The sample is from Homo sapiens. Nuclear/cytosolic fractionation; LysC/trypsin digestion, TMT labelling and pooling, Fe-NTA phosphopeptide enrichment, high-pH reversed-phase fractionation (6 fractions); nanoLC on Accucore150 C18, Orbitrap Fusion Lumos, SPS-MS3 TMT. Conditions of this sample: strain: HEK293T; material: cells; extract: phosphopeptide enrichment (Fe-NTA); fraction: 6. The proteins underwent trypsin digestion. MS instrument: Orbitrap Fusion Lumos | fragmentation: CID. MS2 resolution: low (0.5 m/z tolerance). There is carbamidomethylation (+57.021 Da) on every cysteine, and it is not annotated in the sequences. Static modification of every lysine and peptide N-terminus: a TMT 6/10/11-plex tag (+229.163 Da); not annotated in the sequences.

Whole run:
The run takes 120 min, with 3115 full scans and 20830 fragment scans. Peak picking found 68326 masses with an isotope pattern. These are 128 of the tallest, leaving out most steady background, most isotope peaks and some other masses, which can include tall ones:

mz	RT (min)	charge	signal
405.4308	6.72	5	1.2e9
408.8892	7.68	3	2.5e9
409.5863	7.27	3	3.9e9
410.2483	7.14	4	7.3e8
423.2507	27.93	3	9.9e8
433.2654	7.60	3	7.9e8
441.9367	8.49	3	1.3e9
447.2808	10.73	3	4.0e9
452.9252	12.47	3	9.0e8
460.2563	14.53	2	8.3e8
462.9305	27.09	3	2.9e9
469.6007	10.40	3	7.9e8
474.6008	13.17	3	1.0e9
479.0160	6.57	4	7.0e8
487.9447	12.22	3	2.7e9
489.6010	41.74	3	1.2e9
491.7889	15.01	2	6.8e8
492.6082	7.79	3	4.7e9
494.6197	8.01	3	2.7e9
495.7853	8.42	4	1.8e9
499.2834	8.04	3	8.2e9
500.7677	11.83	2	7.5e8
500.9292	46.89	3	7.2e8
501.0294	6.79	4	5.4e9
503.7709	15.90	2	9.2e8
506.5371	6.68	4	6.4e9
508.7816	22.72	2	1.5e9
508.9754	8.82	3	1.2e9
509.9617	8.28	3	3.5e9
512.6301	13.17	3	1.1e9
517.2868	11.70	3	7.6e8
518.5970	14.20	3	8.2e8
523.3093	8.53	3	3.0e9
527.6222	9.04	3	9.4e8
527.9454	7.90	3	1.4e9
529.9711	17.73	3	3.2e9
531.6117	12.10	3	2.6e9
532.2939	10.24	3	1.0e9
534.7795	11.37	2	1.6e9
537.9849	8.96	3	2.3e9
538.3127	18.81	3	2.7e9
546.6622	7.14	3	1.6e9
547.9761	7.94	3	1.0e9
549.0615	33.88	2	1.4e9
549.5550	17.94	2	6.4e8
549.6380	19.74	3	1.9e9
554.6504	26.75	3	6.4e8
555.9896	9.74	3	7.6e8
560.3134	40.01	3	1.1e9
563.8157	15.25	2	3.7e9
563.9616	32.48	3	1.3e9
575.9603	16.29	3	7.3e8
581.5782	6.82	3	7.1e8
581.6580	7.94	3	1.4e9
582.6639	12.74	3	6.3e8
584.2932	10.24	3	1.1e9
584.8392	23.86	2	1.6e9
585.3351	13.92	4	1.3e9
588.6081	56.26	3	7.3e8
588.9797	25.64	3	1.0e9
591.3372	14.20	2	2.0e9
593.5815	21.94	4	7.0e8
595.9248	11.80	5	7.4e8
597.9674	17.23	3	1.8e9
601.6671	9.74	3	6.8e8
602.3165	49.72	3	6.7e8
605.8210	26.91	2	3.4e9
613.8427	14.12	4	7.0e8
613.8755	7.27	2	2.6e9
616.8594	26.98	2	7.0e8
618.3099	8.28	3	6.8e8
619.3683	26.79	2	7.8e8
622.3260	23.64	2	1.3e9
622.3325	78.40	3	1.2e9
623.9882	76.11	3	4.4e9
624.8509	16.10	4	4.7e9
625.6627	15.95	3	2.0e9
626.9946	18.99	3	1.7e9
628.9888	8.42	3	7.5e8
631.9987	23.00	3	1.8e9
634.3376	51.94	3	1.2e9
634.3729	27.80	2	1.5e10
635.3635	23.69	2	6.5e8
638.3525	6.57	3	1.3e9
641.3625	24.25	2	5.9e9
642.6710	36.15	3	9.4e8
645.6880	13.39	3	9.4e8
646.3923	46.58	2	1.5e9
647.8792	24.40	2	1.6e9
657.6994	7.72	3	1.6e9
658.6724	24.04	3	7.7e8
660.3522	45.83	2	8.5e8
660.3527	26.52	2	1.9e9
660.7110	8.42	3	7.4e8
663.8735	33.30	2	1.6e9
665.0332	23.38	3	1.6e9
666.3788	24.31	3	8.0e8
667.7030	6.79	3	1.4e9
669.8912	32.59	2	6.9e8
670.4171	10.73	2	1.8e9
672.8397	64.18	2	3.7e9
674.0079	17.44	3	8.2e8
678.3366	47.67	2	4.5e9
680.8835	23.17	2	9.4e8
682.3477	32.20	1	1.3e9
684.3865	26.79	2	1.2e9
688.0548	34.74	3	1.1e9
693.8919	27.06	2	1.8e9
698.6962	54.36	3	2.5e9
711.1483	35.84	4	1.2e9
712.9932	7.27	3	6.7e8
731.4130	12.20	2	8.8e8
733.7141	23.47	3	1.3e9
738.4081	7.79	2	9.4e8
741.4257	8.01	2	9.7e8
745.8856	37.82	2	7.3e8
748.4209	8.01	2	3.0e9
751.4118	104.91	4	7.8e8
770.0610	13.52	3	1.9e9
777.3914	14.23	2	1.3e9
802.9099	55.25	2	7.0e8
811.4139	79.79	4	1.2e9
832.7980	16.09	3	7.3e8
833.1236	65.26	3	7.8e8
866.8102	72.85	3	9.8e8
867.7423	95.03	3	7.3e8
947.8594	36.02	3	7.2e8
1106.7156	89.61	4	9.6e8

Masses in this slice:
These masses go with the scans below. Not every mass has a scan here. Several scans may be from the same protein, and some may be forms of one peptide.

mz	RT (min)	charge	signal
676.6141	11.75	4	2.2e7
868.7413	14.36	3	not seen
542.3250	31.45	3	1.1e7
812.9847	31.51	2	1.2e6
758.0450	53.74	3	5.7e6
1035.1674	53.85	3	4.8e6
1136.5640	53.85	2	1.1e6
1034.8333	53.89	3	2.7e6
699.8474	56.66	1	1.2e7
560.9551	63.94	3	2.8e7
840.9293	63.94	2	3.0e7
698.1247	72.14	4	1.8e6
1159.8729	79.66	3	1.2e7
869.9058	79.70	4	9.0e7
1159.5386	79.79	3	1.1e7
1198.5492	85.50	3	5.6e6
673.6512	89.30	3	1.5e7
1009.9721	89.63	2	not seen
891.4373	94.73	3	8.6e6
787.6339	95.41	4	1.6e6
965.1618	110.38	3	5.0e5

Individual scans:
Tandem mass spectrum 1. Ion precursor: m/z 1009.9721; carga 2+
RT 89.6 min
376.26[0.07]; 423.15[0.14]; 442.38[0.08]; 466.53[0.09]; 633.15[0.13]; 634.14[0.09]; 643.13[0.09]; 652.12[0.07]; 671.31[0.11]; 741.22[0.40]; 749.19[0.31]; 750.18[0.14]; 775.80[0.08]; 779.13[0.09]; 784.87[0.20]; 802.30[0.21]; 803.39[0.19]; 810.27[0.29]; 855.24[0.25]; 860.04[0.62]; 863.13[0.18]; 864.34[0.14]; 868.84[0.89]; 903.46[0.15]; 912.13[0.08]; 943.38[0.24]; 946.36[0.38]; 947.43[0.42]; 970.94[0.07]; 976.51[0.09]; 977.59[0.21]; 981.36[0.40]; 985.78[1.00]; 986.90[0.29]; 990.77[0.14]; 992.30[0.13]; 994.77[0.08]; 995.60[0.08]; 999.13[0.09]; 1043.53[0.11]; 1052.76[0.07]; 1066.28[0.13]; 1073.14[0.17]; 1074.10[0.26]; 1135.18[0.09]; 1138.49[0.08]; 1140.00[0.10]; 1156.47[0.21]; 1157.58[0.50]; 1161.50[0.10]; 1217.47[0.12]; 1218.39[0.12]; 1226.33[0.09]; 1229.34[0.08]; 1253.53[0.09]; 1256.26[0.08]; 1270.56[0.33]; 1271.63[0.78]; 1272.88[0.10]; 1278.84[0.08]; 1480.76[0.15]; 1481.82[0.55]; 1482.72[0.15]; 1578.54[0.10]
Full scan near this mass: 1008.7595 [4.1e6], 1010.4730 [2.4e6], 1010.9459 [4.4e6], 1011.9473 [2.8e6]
Marked peaks: y5 = 652.12; y6 +P = 749.19; y7 +N = 863.13; y9 +PL = 1073.14; y11 +GS = 1217.47; b2 +VL = 442.38; b4 +TQ = 671.31; b5 +M = 802.30; b7 +GS = 946.36; b8 +P = 1043.53; b9 +L = 1156.47; b10 +N = 1270.56; b12 +PI = 1480.76; b9-H2O = 1138.49; b10-NH3 = 1253.53; y6 13C = 750.18
Peptide: VLTQMGSPLNPISS[Phospho]VS[Phospho]
Probability: 0.45
Next best: VLTQMGSPLNPIS[Phospho]S[Phospho]VS 0.35; VLTQMGSPLNPIS[Phospho]SVS[Phospho] 0.15
The site of the modification is ambiguous.

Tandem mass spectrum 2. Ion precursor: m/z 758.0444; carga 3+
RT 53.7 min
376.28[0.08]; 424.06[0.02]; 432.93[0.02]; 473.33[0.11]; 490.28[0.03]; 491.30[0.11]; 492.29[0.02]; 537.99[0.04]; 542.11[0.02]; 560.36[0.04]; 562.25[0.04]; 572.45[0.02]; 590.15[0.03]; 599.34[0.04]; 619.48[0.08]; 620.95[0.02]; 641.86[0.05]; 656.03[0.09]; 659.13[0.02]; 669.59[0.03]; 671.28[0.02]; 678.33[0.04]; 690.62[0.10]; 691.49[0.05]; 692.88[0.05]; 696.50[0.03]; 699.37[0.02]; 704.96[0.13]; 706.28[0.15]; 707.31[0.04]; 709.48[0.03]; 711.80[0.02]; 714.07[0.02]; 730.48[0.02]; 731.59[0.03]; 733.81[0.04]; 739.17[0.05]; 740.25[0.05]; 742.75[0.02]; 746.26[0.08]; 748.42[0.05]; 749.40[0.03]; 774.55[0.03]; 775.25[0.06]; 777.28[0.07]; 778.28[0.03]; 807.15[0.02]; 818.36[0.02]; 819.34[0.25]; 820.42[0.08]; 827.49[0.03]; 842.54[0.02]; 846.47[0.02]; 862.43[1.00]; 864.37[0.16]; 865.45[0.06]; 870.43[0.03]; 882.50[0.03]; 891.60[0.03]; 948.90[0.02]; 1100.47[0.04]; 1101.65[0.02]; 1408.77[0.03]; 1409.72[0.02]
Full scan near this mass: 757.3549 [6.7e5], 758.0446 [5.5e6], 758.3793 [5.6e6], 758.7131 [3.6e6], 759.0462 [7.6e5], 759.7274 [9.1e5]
Marked peaks: y1 +K = 376.28; y2 +D = 491.30; y3 +Q = 619.48; y4 +S = 706.28; y5 +A = 777.28; y6 +S = 864.37; y8^2 +PI = 537.99; b2 +IF = 490.28; b5 +SNQ = 819.34; b10 = 1408.77; b10^2 = 704.96; b11^2 +S = 748.42; b13^2 +AS = 827.49; y2-H2O = 473.33; y6-H2O = 846.47; y11-H3PO4^2 = 678.33; b8-H3PO4 = 1100.47; b9-H3PO4^2 = 599.34; b10-H3PO4^2 = 656.03; b11-H3PO4^2 = 699.37; y2 13C = 492.29; y4 13C = 707.31; b5 13C = 820.42; y6 13C = 865.45; b8-H3PO4 13C = 1101.65; b10 13C = 1409.72
Peptide: IFSNQPDS[Phospho]PISASQDK
Probability: 0.99

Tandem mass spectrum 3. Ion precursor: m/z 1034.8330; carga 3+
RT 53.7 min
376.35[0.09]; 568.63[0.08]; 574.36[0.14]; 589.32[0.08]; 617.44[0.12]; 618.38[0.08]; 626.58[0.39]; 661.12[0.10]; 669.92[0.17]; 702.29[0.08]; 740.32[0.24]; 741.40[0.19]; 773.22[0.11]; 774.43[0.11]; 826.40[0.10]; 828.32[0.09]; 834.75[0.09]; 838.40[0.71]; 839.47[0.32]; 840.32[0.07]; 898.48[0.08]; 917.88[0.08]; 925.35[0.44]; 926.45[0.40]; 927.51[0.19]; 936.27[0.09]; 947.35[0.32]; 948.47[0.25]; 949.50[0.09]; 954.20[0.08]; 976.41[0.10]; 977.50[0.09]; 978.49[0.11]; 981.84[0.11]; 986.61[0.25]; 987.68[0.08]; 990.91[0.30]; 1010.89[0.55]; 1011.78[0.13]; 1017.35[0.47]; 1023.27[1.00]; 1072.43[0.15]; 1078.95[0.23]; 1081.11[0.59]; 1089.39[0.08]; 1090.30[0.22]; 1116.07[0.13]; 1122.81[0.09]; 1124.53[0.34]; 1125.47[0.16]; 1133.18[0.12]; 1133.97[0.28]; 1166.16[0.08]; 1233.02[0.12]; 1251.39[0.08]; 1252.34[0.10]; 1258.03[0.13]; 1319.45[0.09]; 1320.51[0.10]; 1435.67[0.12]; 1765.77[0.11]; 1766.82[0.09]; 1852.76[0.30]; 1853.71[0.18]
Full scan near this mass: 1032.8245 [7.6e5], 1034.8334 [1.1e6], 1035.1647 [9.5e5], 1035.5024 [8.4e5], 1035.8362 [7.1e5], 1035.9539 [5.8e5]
Marked peaks: y1 +K = 376.35; y3 +PT = 574.36; y5 +PS[Phospho] = 838.40; y6 +S = 925.35; y10 = 1251.39; y10^2 = 626.58; y11^2 +S = 669.92; y15^2 = 834.75; y17^2 +SD = 936.27; y18^2 +T = 986.61; y20^2 +PS = 1078.95; y24^2 = 1258.03; b3 +VPY = 589.32; b4 +L = 702.29; b7 +ASS = 947.35; b11 = 1319.45; b21^2 = 1089.39; b22^2 +S = 1133.18; y5-H3PO4 = 740.32; y7-H3PO4 = 898.48; y7-H2O = 978.49; y11-H2O = 1320.51; y12-H2O = 1435.67; y16-H2O = 1765.77; y5 13C = 839.47; y16-H2O 13C = 1766.82
Peptide: VPYLASSPSTSDGGTDSPGTASPS[Phospho]PTK
Probability: 0.98

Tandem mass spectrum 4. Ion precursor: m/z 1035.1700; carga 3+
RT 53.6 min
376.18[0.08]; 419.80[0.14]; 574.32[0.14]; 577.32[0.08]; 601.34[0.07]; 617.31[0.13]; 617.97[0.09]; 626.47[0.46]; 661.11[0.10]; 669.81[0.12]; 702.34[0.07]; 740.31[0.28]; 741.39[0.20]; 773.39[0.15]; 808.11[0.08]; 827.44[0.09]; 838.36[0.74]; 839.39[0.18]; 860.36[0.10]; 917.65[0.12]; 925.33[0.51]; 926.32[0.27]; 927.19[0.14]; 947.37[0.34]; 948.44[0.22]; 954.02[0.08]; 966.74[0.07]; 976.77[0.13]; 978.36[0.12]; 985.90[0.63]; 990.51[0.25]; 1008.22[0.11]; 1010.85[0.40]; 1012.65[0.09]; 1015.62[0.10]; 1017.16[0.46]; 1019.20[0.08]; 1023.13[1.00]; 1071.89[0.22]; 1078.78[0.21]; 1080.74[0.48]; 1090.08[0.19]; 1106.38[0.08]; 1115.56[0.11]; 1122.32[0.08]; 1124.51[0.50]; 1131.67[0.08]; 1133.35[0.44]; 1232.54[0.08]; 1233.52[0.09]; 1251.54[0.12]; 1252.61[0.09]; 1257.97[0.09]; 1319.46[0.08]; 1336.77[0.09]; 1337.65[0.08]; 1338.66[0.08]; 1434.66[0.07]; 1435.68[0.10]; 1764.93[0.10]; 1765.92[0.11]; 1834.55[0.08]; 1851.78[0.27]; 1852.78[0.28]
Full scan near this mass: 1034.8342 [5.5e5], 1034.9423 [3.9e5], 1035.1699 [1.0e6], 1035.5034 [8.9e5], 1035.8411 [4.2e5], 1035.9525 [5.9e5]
Marked peaks: y1 +K = 376.18; y3 +PT = 574.32; y5 +PS[Phospho] = 838.36; y5^2 = 419.80; y6 +S = 925.33; y10 = 1251.54; y10^2 = 626.47; y11^2 +S = 669.81; y20^2 = 1078.78; y21^2 +S = 1122.32; y24^2 +LAS = 1257.97; b4 = 702.34; b5 +A = 773.39; b6 +S = 860.36; b7 +S = 947.37; b9 +PS = 1131.67; b10 +T = 1232.54; b11 +S = 1319.46; b12 +D = 1434.66; b17 = 1851.78; b22^2 = 1133.35; y5-H3PO4 = 740.31; y6-H3PO4 = 827.44; y7-H2O = 978.36; y10-H2O = 1233.52; y10-H3PO4^2 = 577.32; y12-H2O = 1435.68; b17-H2O^2 = 917.65; b21-H2O^2 = 1080.74; b22-H2O^2 or b22-NH3^2 = 1124.51; y5 13C = 839.39; b7 13C = 948.44; y10 13C = 1252.61; b17 13C = 1852.78
Peptide: VPYLASSPSTSDGGTDSPGTASPS[Phospho]PTK isolated at M+1
Probability: 0.98

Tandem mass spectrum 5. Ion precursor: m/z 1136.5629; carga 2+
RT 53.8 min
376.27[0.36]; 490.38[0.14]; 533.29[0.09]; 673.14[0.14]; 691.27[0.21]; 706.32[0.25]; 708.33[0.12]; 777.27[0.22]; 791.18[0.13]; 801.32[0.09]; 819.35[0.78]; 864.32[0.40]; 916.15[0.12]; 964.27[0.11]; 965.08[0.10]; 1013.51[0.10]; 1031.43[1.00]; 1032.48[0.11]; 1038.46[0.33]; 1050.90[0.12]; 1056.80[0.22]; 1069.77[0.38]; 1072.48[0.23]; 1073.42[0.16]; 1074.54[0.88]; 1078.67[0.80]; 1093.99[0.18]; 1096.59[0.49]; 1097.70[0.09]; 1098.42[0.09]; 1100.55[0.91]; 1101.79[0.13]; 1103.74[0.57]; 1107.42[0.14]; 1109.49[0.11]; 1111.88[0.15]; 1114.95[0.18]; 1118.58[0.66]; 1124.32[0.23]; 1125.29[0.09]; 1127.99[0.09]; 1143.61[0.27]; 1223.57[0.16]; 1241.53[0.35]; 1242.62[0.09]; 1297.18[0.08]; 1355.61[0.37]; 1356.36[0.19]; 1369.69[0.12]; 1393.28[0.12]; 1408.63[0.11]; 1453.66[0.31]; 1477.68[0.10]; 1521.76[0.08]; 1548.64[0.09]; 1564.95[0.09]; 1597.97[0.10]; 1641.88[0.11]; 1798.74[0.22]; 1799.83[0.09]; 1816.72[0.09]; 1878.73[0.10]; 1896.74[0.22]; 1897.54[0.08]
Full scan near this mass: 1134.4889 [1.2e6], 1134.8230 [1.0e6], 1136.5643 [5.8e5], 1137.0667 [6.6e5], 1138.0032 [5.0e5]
The same neutral mass as scan 2, in a different charge state and at about the same time. Recurring here: scan 2's b2, b5, b10, y1, y4, y5 and y6.
Marked peaks: y1 +K = 376.27; y4 +SQD = 706.32; y5 +A = 777.27; y6 +S = 864.32; y8 +PI = 1074.54; y9 +S[Phospho] = 1241.53; y11 +PD = 1453.66; b2 +IF = 490.38; b4 +SN = 691.27; b5 +Q = 819.35; b7 +PD = 1031.43; b10 +S[Phospho]PI = 1408.63; b15 = 1896.74; y9-H3PO4 = 1143.61; y9-H2O = 1223.57; y11-H3PO4 = 1355.61; b5-H2O = 801.32; b7-H2O = 1013.51; b8-H3PO4 = 1100.55; b11-H2O = 1477.68; b12-H2O = 1548.64; b15-H3PO4 = 1798.74; b15-H2O = 1878.73; b7 13C = 1032.48; y9 13C = 1242.62; b15-H3PO4 13C = 1799.83; b15 13C = 1897.54
Peptide: IFSNQPDS[Phospho]PISASQDK
Probability: 0.95

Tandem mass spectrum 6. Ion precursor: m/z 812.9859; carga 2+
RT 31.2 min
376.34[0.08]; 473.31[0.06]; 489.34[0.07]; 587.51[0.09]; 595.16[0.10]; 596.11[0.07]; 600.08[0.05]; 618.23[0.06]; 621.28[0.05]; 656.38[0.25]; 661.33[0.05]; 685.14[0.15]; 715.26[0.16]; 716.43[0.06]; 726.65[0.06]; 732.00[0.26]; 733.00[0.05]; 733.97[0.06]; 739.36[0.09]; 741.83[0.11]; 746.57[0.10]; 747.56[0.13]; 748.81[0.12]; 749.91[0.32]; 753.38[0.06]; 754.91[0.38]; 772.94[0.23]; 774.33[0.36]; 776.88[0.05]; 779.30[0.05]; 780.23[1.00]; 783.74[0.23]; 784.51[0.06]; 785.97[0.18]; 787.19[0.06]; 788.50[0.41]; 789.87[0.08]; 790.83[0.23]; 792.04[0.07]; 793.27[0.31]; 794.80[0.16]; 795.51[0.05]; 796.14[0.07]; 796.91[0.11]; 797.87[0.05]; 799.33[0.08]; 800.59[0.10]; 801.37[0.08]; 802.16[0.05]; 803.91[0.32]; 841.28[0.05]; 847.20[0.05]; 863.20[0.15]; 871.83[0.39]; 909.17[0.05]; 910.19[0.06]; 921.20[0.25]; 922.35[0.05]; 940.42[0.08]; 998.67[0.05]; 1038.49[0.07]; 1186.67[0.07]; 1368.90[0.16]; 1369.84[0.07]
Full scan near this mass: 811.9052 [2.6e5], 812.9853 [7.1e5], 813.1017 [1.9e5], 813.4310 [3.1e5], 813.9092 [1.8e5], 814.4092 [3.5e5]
Marked peaks: y1 +K = 376.34; y5 = 774.33; y6 +P = 871.83; b1 +K = 587.51; b2 +S[Phospho] = 754.91; a2 = 726.65; prec-H2O^2 = 803.91
Peptide: KS[Phospho]PGVEIK
Probability: 0.99

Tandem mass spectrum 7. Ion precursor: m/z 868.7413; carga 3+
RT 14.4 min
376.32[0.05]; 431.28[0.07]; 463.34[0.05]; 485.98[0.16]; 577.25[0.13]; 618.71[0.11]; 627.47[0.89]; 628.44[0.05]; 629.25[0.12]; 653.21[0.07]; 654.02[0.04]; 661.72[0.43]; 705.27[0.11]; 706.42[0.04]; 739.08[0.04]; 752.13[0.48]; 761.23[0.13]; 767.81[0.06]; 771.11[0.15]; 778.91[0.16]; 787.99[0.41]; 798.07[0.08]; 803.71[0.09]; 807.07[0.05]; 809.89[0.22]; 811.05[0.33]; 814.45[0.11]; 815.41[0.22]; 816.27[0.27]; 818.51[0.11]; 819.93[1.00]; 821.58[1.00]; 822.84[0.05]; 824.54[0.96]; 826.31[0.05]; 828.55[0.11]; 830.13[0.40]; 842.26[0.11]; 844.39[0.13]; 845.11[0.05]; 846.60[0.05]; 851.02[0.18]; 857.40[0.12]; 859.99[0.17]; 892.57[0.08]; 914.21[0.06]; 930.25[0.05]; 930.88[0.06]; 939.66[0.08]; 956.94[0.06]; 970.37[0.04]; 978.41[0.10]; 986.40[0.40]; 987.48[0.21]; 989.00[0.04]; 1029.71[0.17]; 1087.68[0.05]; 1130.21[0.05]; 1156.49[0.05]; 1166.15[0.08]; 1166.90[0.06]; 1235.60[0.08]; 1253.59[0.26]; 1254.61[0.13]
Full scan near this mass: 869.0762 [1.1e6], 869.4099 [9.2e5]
Marked peaks: y1 +K = 376.32; y2 +S = 463.34; y3 +N = 577.25; y4 +Q = 705.27; y6 +HQ = 970.37; y6^2 = 485.98; y8 +GE = 1156.49; y9 +P = 1253.59; y12^2 +PTS[Phospho] = 809.89; y17^2 = 1087.68; b2 +SN = 431.28; b4 +PT = 629.25; b6 +PM = 857.40; b7 +E = 986.40; y5-H2O = 815.41; y9-H2O = 1235.60; y10-H3PO4^2 = 661.72; y14-H2O^2 = 930.88; y9^2 or b10-H3PO4^2 = 627.47; y11^2 or y12-H3PO4^2 = 761.23; y15-H3PO4^2 or y14^2 = 939.66; y4 13C = 706.42; b7 13C = 987.48; y9 13C = 1254.61
Peptide: SNPTPMEPTS[Phospho]PGEHQQNSK
Probability: 0.95

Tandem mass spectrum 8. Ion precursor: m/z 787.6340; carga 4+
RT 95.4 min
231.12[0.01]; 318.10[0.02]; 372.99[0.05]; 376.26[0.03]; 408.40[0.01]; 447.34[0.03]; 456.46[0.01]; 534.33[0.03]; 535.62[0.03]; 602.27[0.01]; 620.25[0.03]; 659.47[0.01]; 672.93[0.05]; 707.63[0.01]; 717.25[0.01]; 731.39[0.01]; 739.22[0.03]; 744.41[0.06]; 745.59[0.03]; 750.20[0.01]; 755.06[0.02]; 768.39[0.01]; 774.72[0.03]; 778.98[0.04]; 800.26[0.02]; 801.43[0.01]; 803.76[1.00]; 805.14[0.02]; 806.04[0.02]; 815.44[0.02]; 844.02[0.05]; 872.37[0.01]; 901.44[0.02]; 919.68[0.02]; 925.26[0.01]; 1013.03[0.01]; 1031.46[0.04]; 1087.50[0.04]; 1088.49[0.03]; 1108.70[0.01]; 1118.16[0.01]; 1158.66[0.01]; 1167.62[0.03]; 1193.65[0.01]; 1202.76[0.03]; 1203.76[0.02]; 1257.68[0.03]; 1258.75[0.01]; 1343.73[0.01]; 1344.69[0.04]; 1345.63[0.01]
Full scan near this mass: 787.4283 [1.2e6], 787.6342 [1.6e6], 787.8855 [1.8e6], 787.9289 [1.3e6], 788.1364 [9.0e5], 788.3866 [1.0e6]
Marked peaks: y1 +K = 376.26; y2 +A = 447.34; y3 +S = 534.33; y5 +PL = 744.41; y16^2 = 1031.46; b9 = 1087.50; b20^2 = 1202.76; a11 = 1257.68; y5 13C = 745.59; b9 13C = 1088.49
Peptide: LILTDSGSAPTFCS[Phospho]DDEDVAPLSAK
Probability: 0.40
Next best: LILTDSGSAPT[Phospho]FCSDDEDVAPLSAK 0.20; LILTDSGS[Phospho]APTFCSDDEDVAPLSAK 0.20; LILTDS[Phospho]GSAPTFCSDDEDVAPLSAK 0.05; something else 0.15
The site of the modification is ambiguous.

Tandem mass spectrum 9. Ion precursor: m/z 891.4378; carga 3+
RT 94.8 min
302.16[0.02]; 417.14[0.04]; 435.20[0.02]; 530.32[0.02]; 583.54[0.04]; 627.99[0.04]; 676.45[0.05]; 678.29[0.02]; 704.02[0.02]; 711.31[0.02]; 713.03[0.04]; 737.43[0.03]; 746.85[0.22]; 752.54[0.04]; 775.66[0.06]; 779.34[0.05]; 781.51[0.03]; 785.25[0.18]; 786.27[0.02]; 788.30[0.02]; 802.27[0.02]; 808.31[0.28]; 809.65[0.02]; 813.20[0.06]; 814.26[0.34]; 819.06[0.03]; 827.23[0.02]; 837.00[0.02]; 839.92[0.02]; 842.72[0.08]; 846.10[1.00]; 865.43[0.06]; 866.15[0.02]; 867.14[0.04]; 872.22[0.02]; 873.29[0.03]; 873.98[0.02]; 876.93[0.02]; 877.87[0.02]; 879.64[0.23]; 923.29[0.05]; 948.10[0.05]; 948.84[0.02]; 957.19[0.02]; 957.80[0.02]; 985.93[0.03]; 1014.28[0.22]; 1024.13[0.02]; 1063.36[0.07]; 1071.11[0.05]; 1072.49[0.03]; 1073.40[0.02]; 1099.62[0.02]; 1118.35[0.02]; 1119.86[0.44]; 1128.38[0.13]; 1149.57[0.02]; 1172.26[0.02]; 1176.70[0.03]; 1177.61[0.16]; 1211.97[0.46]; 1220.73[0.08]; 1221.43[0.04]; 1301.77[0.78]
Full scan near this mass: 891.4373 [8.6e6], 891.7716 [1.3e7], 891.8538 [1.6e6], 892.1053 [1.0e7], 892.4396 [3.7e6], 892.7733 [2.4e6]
Marked peaks: b5 = 785.25; b11^2 = 678.29; b18^2 = 1119.86; b20^2 +DS = 1220.73; y3-H2O = 302.16; y4-H2O = 417.14; b12-H2O^2 = 713.03; b16-H3PO4^2 = 957.80; b17-H3PO4^2 = 1014.28; b19-H3PO4^2 = 1128.38; b20-H2O^2 or b20-NH3^2 = 1211.97; b5 13C = 786.27
Peptide: LNEAQPSTIATSMRDS[Phospho]LIDSLT
Probability: 0.60
Next best: LNEAQPSTIATS[Phospho]MRDSLIDSLT 0.20; something else 0.20
The site of the modification is ambiguous.

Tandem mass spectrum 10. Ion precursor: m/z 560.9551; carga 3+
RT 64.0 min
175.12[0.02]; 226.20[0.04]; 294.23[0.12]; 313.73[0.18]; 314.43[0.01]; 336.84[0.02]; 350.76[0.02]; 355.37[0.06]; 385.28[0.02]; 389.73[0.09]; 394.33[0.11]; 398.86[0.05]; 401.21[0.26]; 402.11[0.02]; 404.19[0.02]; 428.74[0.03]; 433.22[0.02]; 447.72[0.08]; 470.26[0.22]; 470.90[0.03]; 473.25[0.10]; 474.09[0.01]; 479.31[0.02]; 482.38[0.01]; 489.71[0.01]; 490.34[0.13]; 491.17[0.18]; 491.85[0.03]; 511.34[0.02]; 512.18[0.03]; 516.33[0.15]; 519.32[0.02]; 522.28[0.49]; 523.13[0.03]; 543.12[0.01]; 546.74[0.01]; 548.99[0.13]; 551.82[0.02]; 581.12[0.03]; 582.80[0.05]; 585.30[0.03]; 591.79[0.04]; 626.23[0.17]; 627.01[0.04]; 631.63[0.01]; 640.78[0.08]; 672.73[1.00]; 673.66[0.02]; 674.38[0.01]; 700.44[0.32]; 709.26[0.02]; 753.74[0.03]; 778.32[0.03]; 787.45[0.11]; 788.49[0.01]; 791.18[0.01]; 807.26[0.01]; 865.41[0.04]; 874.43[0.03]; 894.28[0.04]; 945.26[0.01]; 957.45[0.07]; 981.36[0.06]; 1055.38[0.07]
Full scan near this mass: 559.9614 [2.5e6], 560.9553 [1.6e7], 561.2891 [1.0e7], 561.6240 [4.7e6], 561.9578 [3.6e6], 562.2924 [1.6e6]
Marked peaks: y3 +PER = 401.21; y5 +PQ = 626.23; y5^2 = 313.73; y6 +T[Phospho] = 807.26; y7 +S = 894.28; y7^2 = 447.72; y8 +S = 981.36; y8^2 = 491.17; b2 +FL = 490.34; b3^2 +P = 294.23; b4 +I = 700.44; b5 +S = 787.45; b5^2 = 394.33; b6 +S = 874.43; b7 +T[Phospho] = 1055.38; b9^2 +PQ = 640.78; y4-NH3 = 512.18; y6-H3PO4^2 = 355.37; y7-H3PO4^2 = 398.86; b2-NH3 = 473.25; b6-H2O^2 = 428.74; b7-H3PO4 = 957.45; b7-H3PO4^2 = 479.31; b7-H2O^2 = 519.32; b9-H3PO4^2 = 591.79; y3 13C = 402.11; b2-NH3 13C = 474.09; b5 13C = 788.49
Peptide: FLPISST[Phospho]PQPER
Probability: 0.98

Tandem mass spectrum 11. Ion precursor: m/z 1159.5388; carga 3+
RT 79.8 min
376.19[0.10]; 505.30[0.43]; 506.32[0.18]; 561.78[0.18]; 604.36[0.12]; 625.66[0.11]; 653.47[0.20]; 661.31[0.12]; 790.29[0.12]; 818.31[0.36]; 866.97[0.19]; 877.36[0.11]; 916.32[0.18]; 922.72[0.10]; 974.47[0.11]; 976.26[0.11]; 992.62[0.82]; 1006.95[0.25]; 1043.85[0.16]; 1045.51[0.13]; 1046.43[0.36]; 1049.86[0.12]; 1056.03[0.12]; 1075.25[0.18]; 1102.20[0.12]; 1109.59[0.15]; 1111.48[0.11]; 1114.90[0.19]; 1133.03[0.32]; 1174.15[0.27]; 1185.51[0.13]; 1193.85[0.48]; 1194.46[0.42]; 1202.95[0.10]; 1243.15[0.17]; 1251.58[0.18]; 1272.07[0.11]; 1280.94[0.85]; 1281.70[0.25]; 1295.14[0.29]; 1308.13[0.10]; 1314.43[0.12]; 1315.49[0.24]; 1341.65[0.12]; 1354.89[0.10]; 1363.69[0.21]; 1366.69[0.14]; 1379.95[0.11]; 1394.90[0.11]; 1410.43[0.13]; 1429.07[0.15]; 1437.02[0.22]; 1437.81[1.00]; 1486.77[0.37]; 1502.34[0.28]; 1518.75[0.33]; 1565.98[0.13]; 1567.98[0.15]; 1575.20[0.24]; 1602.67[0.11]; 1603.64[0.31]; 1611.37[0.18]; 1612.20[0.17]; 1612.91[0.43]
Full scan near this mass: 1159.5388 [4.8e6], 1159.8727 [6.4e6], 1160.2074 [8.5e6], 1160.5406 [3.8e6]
Marked peaks: y1 +K = 376.19; y2 +E = 505.30; y5 +S[Phospho]ED = 916.32; y15^2 = 1056.03; y18^2 +TCL = 1243.15; y23^2 = 1567.98; b3 +LYF = 653.47; b5 +HS = 877.36; b6 +D = 992.62; b9 +TCL = 1366.69; b12^2 +PLR = 866.97; b16^2 = 1109.59; b17^2 +E = 1174.15; b19^2 +VD = 1280.94; b21^2 +S[Phospho]E = 1429.07; y5-H3PO4 = 818.31; y18-H3PO4^2 = 1194.46; y20-H3PO4^2 = 1295.14; y21-H3PO4^2 = 1363.69; y23-H3PO4^2 = 1518.75; b6-H2O = 974.47; b22-H3PO4^2 = 1437.81; b23-H3PO4^2 = 1502.34
Peptide: LYFHSDTCLPLRPQEMEVDS[Phospho]EDEK
Probability: 0.99

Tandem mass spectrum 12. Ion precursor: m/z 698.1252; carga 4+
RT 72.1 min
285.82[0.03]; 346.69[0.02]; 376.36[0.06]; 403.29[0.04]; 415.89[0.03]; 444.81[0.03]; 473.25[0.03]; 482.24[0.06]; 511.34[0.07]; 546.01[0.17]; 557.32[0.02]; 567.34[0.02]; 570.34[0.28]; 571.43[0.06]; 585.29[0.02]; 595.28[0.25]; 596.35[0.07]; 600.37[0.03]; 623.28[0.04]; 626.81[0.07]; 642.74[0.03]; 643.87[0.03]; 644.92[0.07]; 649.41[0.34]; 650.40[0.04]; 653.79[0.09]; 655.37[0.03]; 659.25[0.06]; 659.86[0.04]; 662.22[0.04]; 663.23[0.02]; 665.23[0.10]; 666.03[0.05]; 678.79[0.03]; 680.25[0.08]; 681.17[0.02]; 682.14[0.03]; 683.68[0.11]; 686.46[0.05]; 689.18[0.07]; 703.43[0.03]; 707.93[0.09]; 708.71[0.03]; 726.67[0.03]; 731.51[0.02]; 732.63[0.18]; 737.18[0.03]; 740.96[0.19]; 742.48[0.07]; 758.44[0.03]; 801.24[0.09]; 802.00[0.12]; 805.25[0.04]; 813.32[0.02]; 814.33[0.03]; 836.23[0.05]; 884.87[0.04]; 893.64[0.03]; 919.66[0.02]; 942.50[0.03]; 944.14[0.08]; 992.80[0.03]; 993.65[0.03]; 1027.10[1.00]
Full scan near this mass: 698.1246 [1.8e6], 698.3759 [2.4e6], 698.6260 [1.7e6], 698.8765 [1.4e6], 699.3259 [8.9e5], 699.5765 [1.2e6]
Marked peaks: y1 +K = 376.36; y2 +P = 473.25; y3 +P = 570.34; y12^2 = 801.24; y14^2 +DS[Phospho] = 942.50; y17^3 +PIT = 732.63; b2 +DH = 482.24; b3 +I = 595.28; b17^3 = 740.96; y15-H3PO4^2 = 944.14; b8-H3PO4^2 = 546.01; a3 = 567.34; y4 or b10-H2O^2 = 683.68; y3 13C = 571.43; b3 13C = 596.35
Peptide: DHIPITDS[Phospho]PVVVQQHMLPPK
Probability: 0.98

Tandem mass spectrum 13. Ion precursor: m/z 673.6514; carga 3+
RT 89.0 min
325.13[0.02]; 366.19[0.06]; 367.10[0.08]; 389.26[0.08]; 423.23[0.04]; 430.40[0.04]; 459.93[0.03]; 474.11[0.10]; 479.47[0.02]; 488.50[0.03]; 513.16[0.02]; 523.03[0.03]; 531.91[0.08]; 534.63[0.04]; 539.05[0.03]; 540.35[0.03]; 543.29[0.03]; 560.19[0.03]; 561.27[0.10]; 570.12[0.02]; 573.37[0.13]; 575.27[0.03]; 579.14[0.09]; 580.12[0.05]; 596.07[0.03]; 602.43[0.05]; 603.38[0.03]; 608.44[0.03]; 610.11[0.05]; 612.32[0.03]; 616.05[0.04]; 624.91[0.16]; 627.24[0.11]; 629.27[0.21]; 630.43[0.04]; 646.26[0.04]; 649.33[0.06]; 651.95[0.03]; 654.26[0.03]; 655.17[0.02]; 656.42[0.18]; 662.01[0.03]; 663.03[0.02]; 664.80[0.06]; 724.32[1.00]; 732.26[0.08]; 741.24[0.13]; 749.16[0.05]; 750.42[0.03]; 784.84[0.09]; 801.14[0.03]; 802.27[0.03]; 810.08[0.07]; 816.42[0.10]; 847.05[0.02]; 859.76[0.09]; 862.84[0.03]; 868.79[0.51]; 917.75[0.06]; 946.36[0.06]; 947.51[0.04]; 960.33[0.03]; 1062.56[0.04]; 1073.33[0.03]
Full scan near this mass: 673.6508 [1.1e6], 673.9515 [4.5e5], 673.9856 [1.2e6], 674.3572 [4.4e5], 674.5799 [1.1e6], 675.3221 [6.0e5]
Marked peaks: y4 = 539.05; y6 +PI = 749.16; y9 +PLN = 1073.33; b3 +VLT = 543.29; b7^2 = 474.11; b9^2 +PL = 579.14; b12^2 +NPI = 741.24; b13^2 +S = 784.84; y10-H3PO4 = 1062.56; b15-H3PO4^2 = 868.79
Peptide: VLTQMGSPLNPISS[Phospho]VS[Phospho]
Probability: 0.35
Next best: VLTQMGSPLNPIS[Phospho]S[Phospho]VS 0.25; VLTQMGSPLNPIS[Phospho]SVS[Phospho] 0.15; VLTQMGS[Phospho]PLNPISS[Phospho]VS 0.05; something else 0.20
The site of the modification is ambiguous.

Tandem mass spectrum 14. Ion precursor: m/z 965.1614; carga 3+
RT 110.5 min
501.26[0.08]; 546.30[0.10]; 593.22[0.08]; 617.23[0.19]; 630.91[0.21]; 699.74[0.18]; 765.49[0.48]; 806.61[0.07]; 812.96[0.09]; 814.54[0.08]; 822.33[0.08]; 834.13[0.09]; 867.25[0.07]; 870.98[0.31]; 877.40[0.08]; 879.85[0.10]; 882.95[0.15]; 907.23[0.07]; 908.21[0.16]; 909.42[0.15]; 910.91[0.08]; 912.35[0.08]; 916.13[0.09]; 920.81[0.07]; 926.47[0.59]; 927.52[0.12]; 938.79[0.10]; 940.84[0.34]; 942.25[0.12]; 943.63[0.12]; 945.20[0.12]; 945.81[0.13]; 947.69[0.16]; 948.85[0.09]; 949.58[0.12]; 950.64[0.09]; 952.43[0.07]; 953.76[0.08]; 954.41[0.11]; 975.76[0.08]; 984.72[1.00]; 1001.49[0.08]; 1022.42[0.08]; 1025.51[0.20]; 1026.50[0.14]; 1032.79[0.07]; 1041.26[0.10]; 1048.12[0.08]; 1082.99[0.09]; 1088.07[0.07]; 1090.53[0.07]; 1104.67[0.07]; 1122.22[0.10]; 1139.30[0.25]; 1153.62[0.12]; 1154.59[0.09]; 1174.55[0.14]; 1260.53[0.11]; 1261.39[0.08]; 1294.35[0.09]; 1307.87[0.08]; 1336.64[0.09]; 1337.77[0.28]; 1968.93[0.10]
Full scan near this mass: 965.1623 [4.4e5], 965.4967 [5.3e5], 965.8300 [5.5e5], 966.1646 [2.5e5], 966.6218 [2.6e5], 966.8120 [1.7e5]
Marked peaks: y5 = 546.30; y6 +A = 617.23; y9 +PLV = 926.47; y10 +V = 1025.51; y11 +Q = 1153.62; y17^2 = 938.79; b9 = 1260.53; b9^2 = 630.91; b12^2 +SS[Phospho]L = 814.54; b13^2 +L = 870.98; b15^2 +QV = 984.72; b16^2 +P = 1032.79; b18^2 +LV = 1139.30; b19^2 +A = 1174.55; b12-H3PO4^2 = 765.49; b13-H3PO4^2 = 822.33; b18-H3PO4^2 = 1090.53; b22-H2O^2 = 1294.35; y9 13C = 927.52; y10 13C = 1026.50; y11 13C = 1154.59; b9 13C = 1261.39
Peptide: TSIEDQDELSS[Phospho]LLQVPLVAGTVNR
Probability: 0.60
Next best: TSIEDQDELS[Phospho]SLLQVPLVAGTVNR 0.30; something else 0.10
The site of the modification is ambiguous.

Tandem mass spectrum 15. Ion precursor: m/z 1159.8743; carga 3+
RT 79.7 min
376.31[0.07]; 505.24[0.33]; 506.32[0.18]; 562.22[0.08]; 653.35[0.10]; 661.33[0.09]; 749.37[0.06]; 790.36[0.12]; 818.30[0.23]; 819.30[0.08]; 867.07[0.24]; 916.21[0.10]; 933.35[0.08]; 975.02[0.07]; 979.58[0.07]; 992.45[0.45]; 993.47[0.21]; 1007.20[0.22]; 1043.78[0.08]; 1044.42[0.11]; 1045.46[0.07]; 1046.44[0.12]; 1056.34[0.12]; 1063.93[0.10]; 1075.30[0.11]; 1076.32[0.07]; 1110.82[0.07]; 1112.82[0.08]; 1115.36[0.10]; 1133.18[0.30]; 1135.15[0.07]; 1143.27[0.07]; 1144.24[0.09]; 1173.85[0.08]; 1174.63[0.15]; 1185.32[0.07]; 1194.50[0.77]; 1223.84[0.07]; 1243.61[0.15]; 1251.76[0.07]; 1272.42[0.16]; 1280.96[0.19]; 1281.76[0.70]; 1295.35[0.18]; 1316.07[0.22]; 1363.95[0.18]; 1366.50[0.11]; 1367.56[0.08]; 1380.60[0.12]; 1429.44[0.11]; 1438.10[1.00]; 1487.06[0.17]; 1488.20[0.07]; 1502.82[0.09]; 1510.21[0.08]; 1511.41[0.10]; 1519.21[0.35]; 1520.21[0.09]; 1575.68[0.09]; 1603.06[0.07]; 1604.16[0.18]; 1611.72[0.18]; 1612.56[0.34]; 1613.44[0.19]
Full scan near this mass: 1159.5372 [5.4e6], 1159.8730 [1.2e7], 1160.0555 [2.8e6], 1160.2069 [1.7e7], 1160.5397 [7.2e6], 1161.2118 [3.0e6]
Relative to scan 11, this peptide measures about 1.01 Da heavier. Shared peaks include scan 11's b12^2, b17^2, b21^2, y1, y2, y5, y15^2 and y18^2.
Marked peaks: y1 +K = 376.31; y2 +E = 505.24; y4 +ED = 749.37; y5 +S[Phospho] = 916.21; y15^2 = 1056.34; y16^2 +L = 1112.82; y18^2 +TC = 1243.61; b3 +LYF = 653.35; b4 +H = 790.36; b6 +SD = 992.45; b9 +TCL = 1366.50; b12^2 +PLR = 867.07; b15^2 +PQ[Deamidated]E = 1044.42; b17^2 +ME = 1174.63; b19^2 +VD = 1281.76; b21^2 +S[Phospho]E = 1429.44; y5-H3PO4 = 818.30; y6-H3PO4 = 933.35; y16-H3PO4^2 = 1063.93; y17-H3PO4^2 = 1144.24; y18-H3PO4^2 = 1194.50; y23-H3PO4^2 = 1519.21; b20-H3PO4^2 = 1316.07; b21-H3PO4^2 = 1380.60; b22-H3PO4^2 = 1438.10; b23-H3PO4^2 = 1502.82; b22^2 or y22^2 = 1487.06; y5-H3PO4 13C = 819.30; b6 13C = 993.47; b9 13C = 1367.56
Peptide: LYFHSDTCLPLRPQ[Deamidated]EMEVDS[Phospho]EDEK
Probability: 0.80
Next best: LYFHSDTCLPLRPQEMEVDS[Phospho]EDEK isolated at M+1 0.10
Either deamidation, or the instrument picked a heavier isotope.

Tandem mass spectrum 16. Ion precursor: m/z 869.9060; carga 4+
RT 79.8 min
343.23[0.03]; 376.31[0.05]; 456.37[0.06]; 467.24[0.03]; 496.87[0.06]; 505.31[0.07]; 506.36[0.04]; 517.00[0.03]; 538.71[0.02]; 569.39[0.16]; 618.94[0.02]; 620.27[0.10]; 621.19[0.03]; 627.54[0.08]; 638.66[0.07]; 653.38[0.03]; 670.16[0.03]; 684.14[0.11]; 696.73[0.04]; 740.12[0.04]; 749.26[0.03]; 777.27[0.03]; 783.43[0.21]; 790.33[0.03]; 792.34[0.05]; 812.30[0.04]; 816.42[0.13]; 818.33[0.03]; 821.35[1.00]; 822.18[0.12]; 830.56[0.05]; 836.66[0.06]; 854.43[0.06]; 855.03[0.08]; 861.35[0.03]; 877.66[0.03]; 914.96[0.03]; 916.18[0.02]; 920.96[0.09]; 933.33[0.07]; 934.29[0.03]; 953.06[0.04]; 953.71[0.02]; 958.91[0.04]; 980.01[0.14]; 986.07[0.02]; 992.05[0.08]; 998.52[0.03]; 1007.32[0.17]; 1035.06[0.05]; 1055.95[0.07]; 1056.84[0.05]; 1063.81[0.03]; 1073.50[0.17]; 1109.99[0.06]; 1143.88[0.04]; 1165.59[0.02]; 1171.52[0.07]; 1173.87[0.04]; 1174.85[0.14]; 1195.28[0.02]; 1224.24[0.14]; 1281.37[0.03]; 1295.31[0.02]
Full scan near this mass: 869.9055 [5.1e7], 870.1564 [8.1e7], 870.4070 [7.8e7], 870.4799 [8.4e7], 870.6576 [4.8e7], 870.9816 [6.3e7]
The same neutral mass as scan 11, in a different charge state and at about the same time. Shared peaks include scan 11's b3, y1, y2 and y15^2.
Marked peaks: y1 +K = 376.31; y2 +E = 505.31; y3 +D = 620.27; y4 +E = 749.26; y15^2 = 1055.95; b1 +L = 343.23; b3 +YF = 653.38; b4 +H = 790.33; b9^2 = 684.14; b14^2 = 980.01; b17^3 +EME = 783.43; b18^3 +V = 816.42; y5-H3PO4 = 818.33; y6-H3PO4 = 933.33; y6-H3PO4^2 = 467.24; y14^2 or y15-H3PO4^2 = 1007.32; y3 13C = 621.19; y6-H3PO4 13C = 934.29
Peptide: LYFHSDTCLPLRPQEMEVDS[Phospho]EDEK
Probability: 0.98

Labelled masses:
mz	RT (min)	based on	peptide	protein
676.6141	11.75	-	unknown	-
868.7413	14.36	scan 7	SNPTPMEPTS[Phospho]PGEHQQNSK	FAM193A
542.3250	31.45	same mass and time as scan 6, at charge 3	KS[Phospho]PGVEIK	KCTD3
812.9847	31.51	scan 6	KS[Phospho]PGVEIK	KCTD3
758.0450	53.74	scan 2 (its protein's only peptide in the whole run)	IFSNQPDS[Phospho]PISASQDK	NPHP4 (rests on one peptide)
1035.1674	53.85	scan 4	VPYLASSPSTSDGGTDSPGTASPS[Phospho]PTK isolated at M+1	KCTD3
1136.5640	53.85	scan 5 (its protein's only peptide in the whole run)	IFSNQPDS[Phospho]PISASQDK	NPHP4 (rests on one peptide)
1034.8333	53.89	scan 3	VPYLASSPSTSDGGTDSPGTASPS[Phospho]PTK	KCTD3
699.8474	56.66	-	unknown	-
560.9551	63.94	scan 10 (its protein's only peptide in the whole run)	FLPISST[Phospho]PQPER	SPIRE1 (rests on one peptide)
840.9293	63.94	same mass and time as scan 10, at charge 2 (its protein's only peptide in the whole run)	FLPISST[Phospho]PQPER	SPIRE1 (rests on one peptide)
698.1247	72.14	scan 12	DHIPITDS[Phospho]PVVVQQHMLPPK	NUP155
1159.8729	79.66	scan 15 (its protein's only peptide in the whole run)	LYFHSDTCLPLRPQ[Deamidated]EMEVDS[Phospho]EDEK (uncertain)	SUZ12 (rests on one peptide)
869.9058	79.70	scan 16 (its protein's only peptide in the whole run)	LYFHSDTCLPLRPQEMEVDS[Phospho]EDEK	SUZ12 (rests on one peptide)
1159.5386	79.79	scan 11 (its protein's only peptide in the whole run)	LYFHSDTCLPLRPQEMEVDS[Phospho]EDEK	SUZ12 (rests on one peptide)
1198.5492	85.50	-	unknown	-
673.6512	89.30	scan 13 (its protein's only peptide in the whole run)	VLTQMGSPLNPISS[Phospho]VS[Phospho] (site uncertain)	SMAD5 (rests on one peptide)
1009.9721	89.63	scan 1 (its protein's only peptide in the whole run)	VLTQMGSPLNPISS[Phospho]VS[Phospho] (site uncertain)	SMAD5 (rests on one peptide)
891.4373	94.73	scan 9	LNEAQPSTIATSMRDS[Phospho]LIDSLT (uncertain)	EIF6, if the peptide is right
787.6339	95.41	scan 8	LILTDSGSAPTFCS[Phospho]DDEDVAPLSAK (site uncertain)	FAM193A
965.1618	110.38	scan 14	TSIEDQDELSS[Phospho]LLQVPLVAGTVNR (site uncertain)	EIF6

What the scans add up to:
- Scans 3, 4 and 6: 2 peptides of BTB/POZ domain-containing protein KCTD3 (KCTD3, Q9Y597). These scans cover residues 710-717 and 770-796 of its 815 residues.
- Scans 7 and 8: 2 peptides of Protein FAM193A (FAM193A, P78312). These scans cover residues 280-304 and 1120-1138 of its 1265 residues.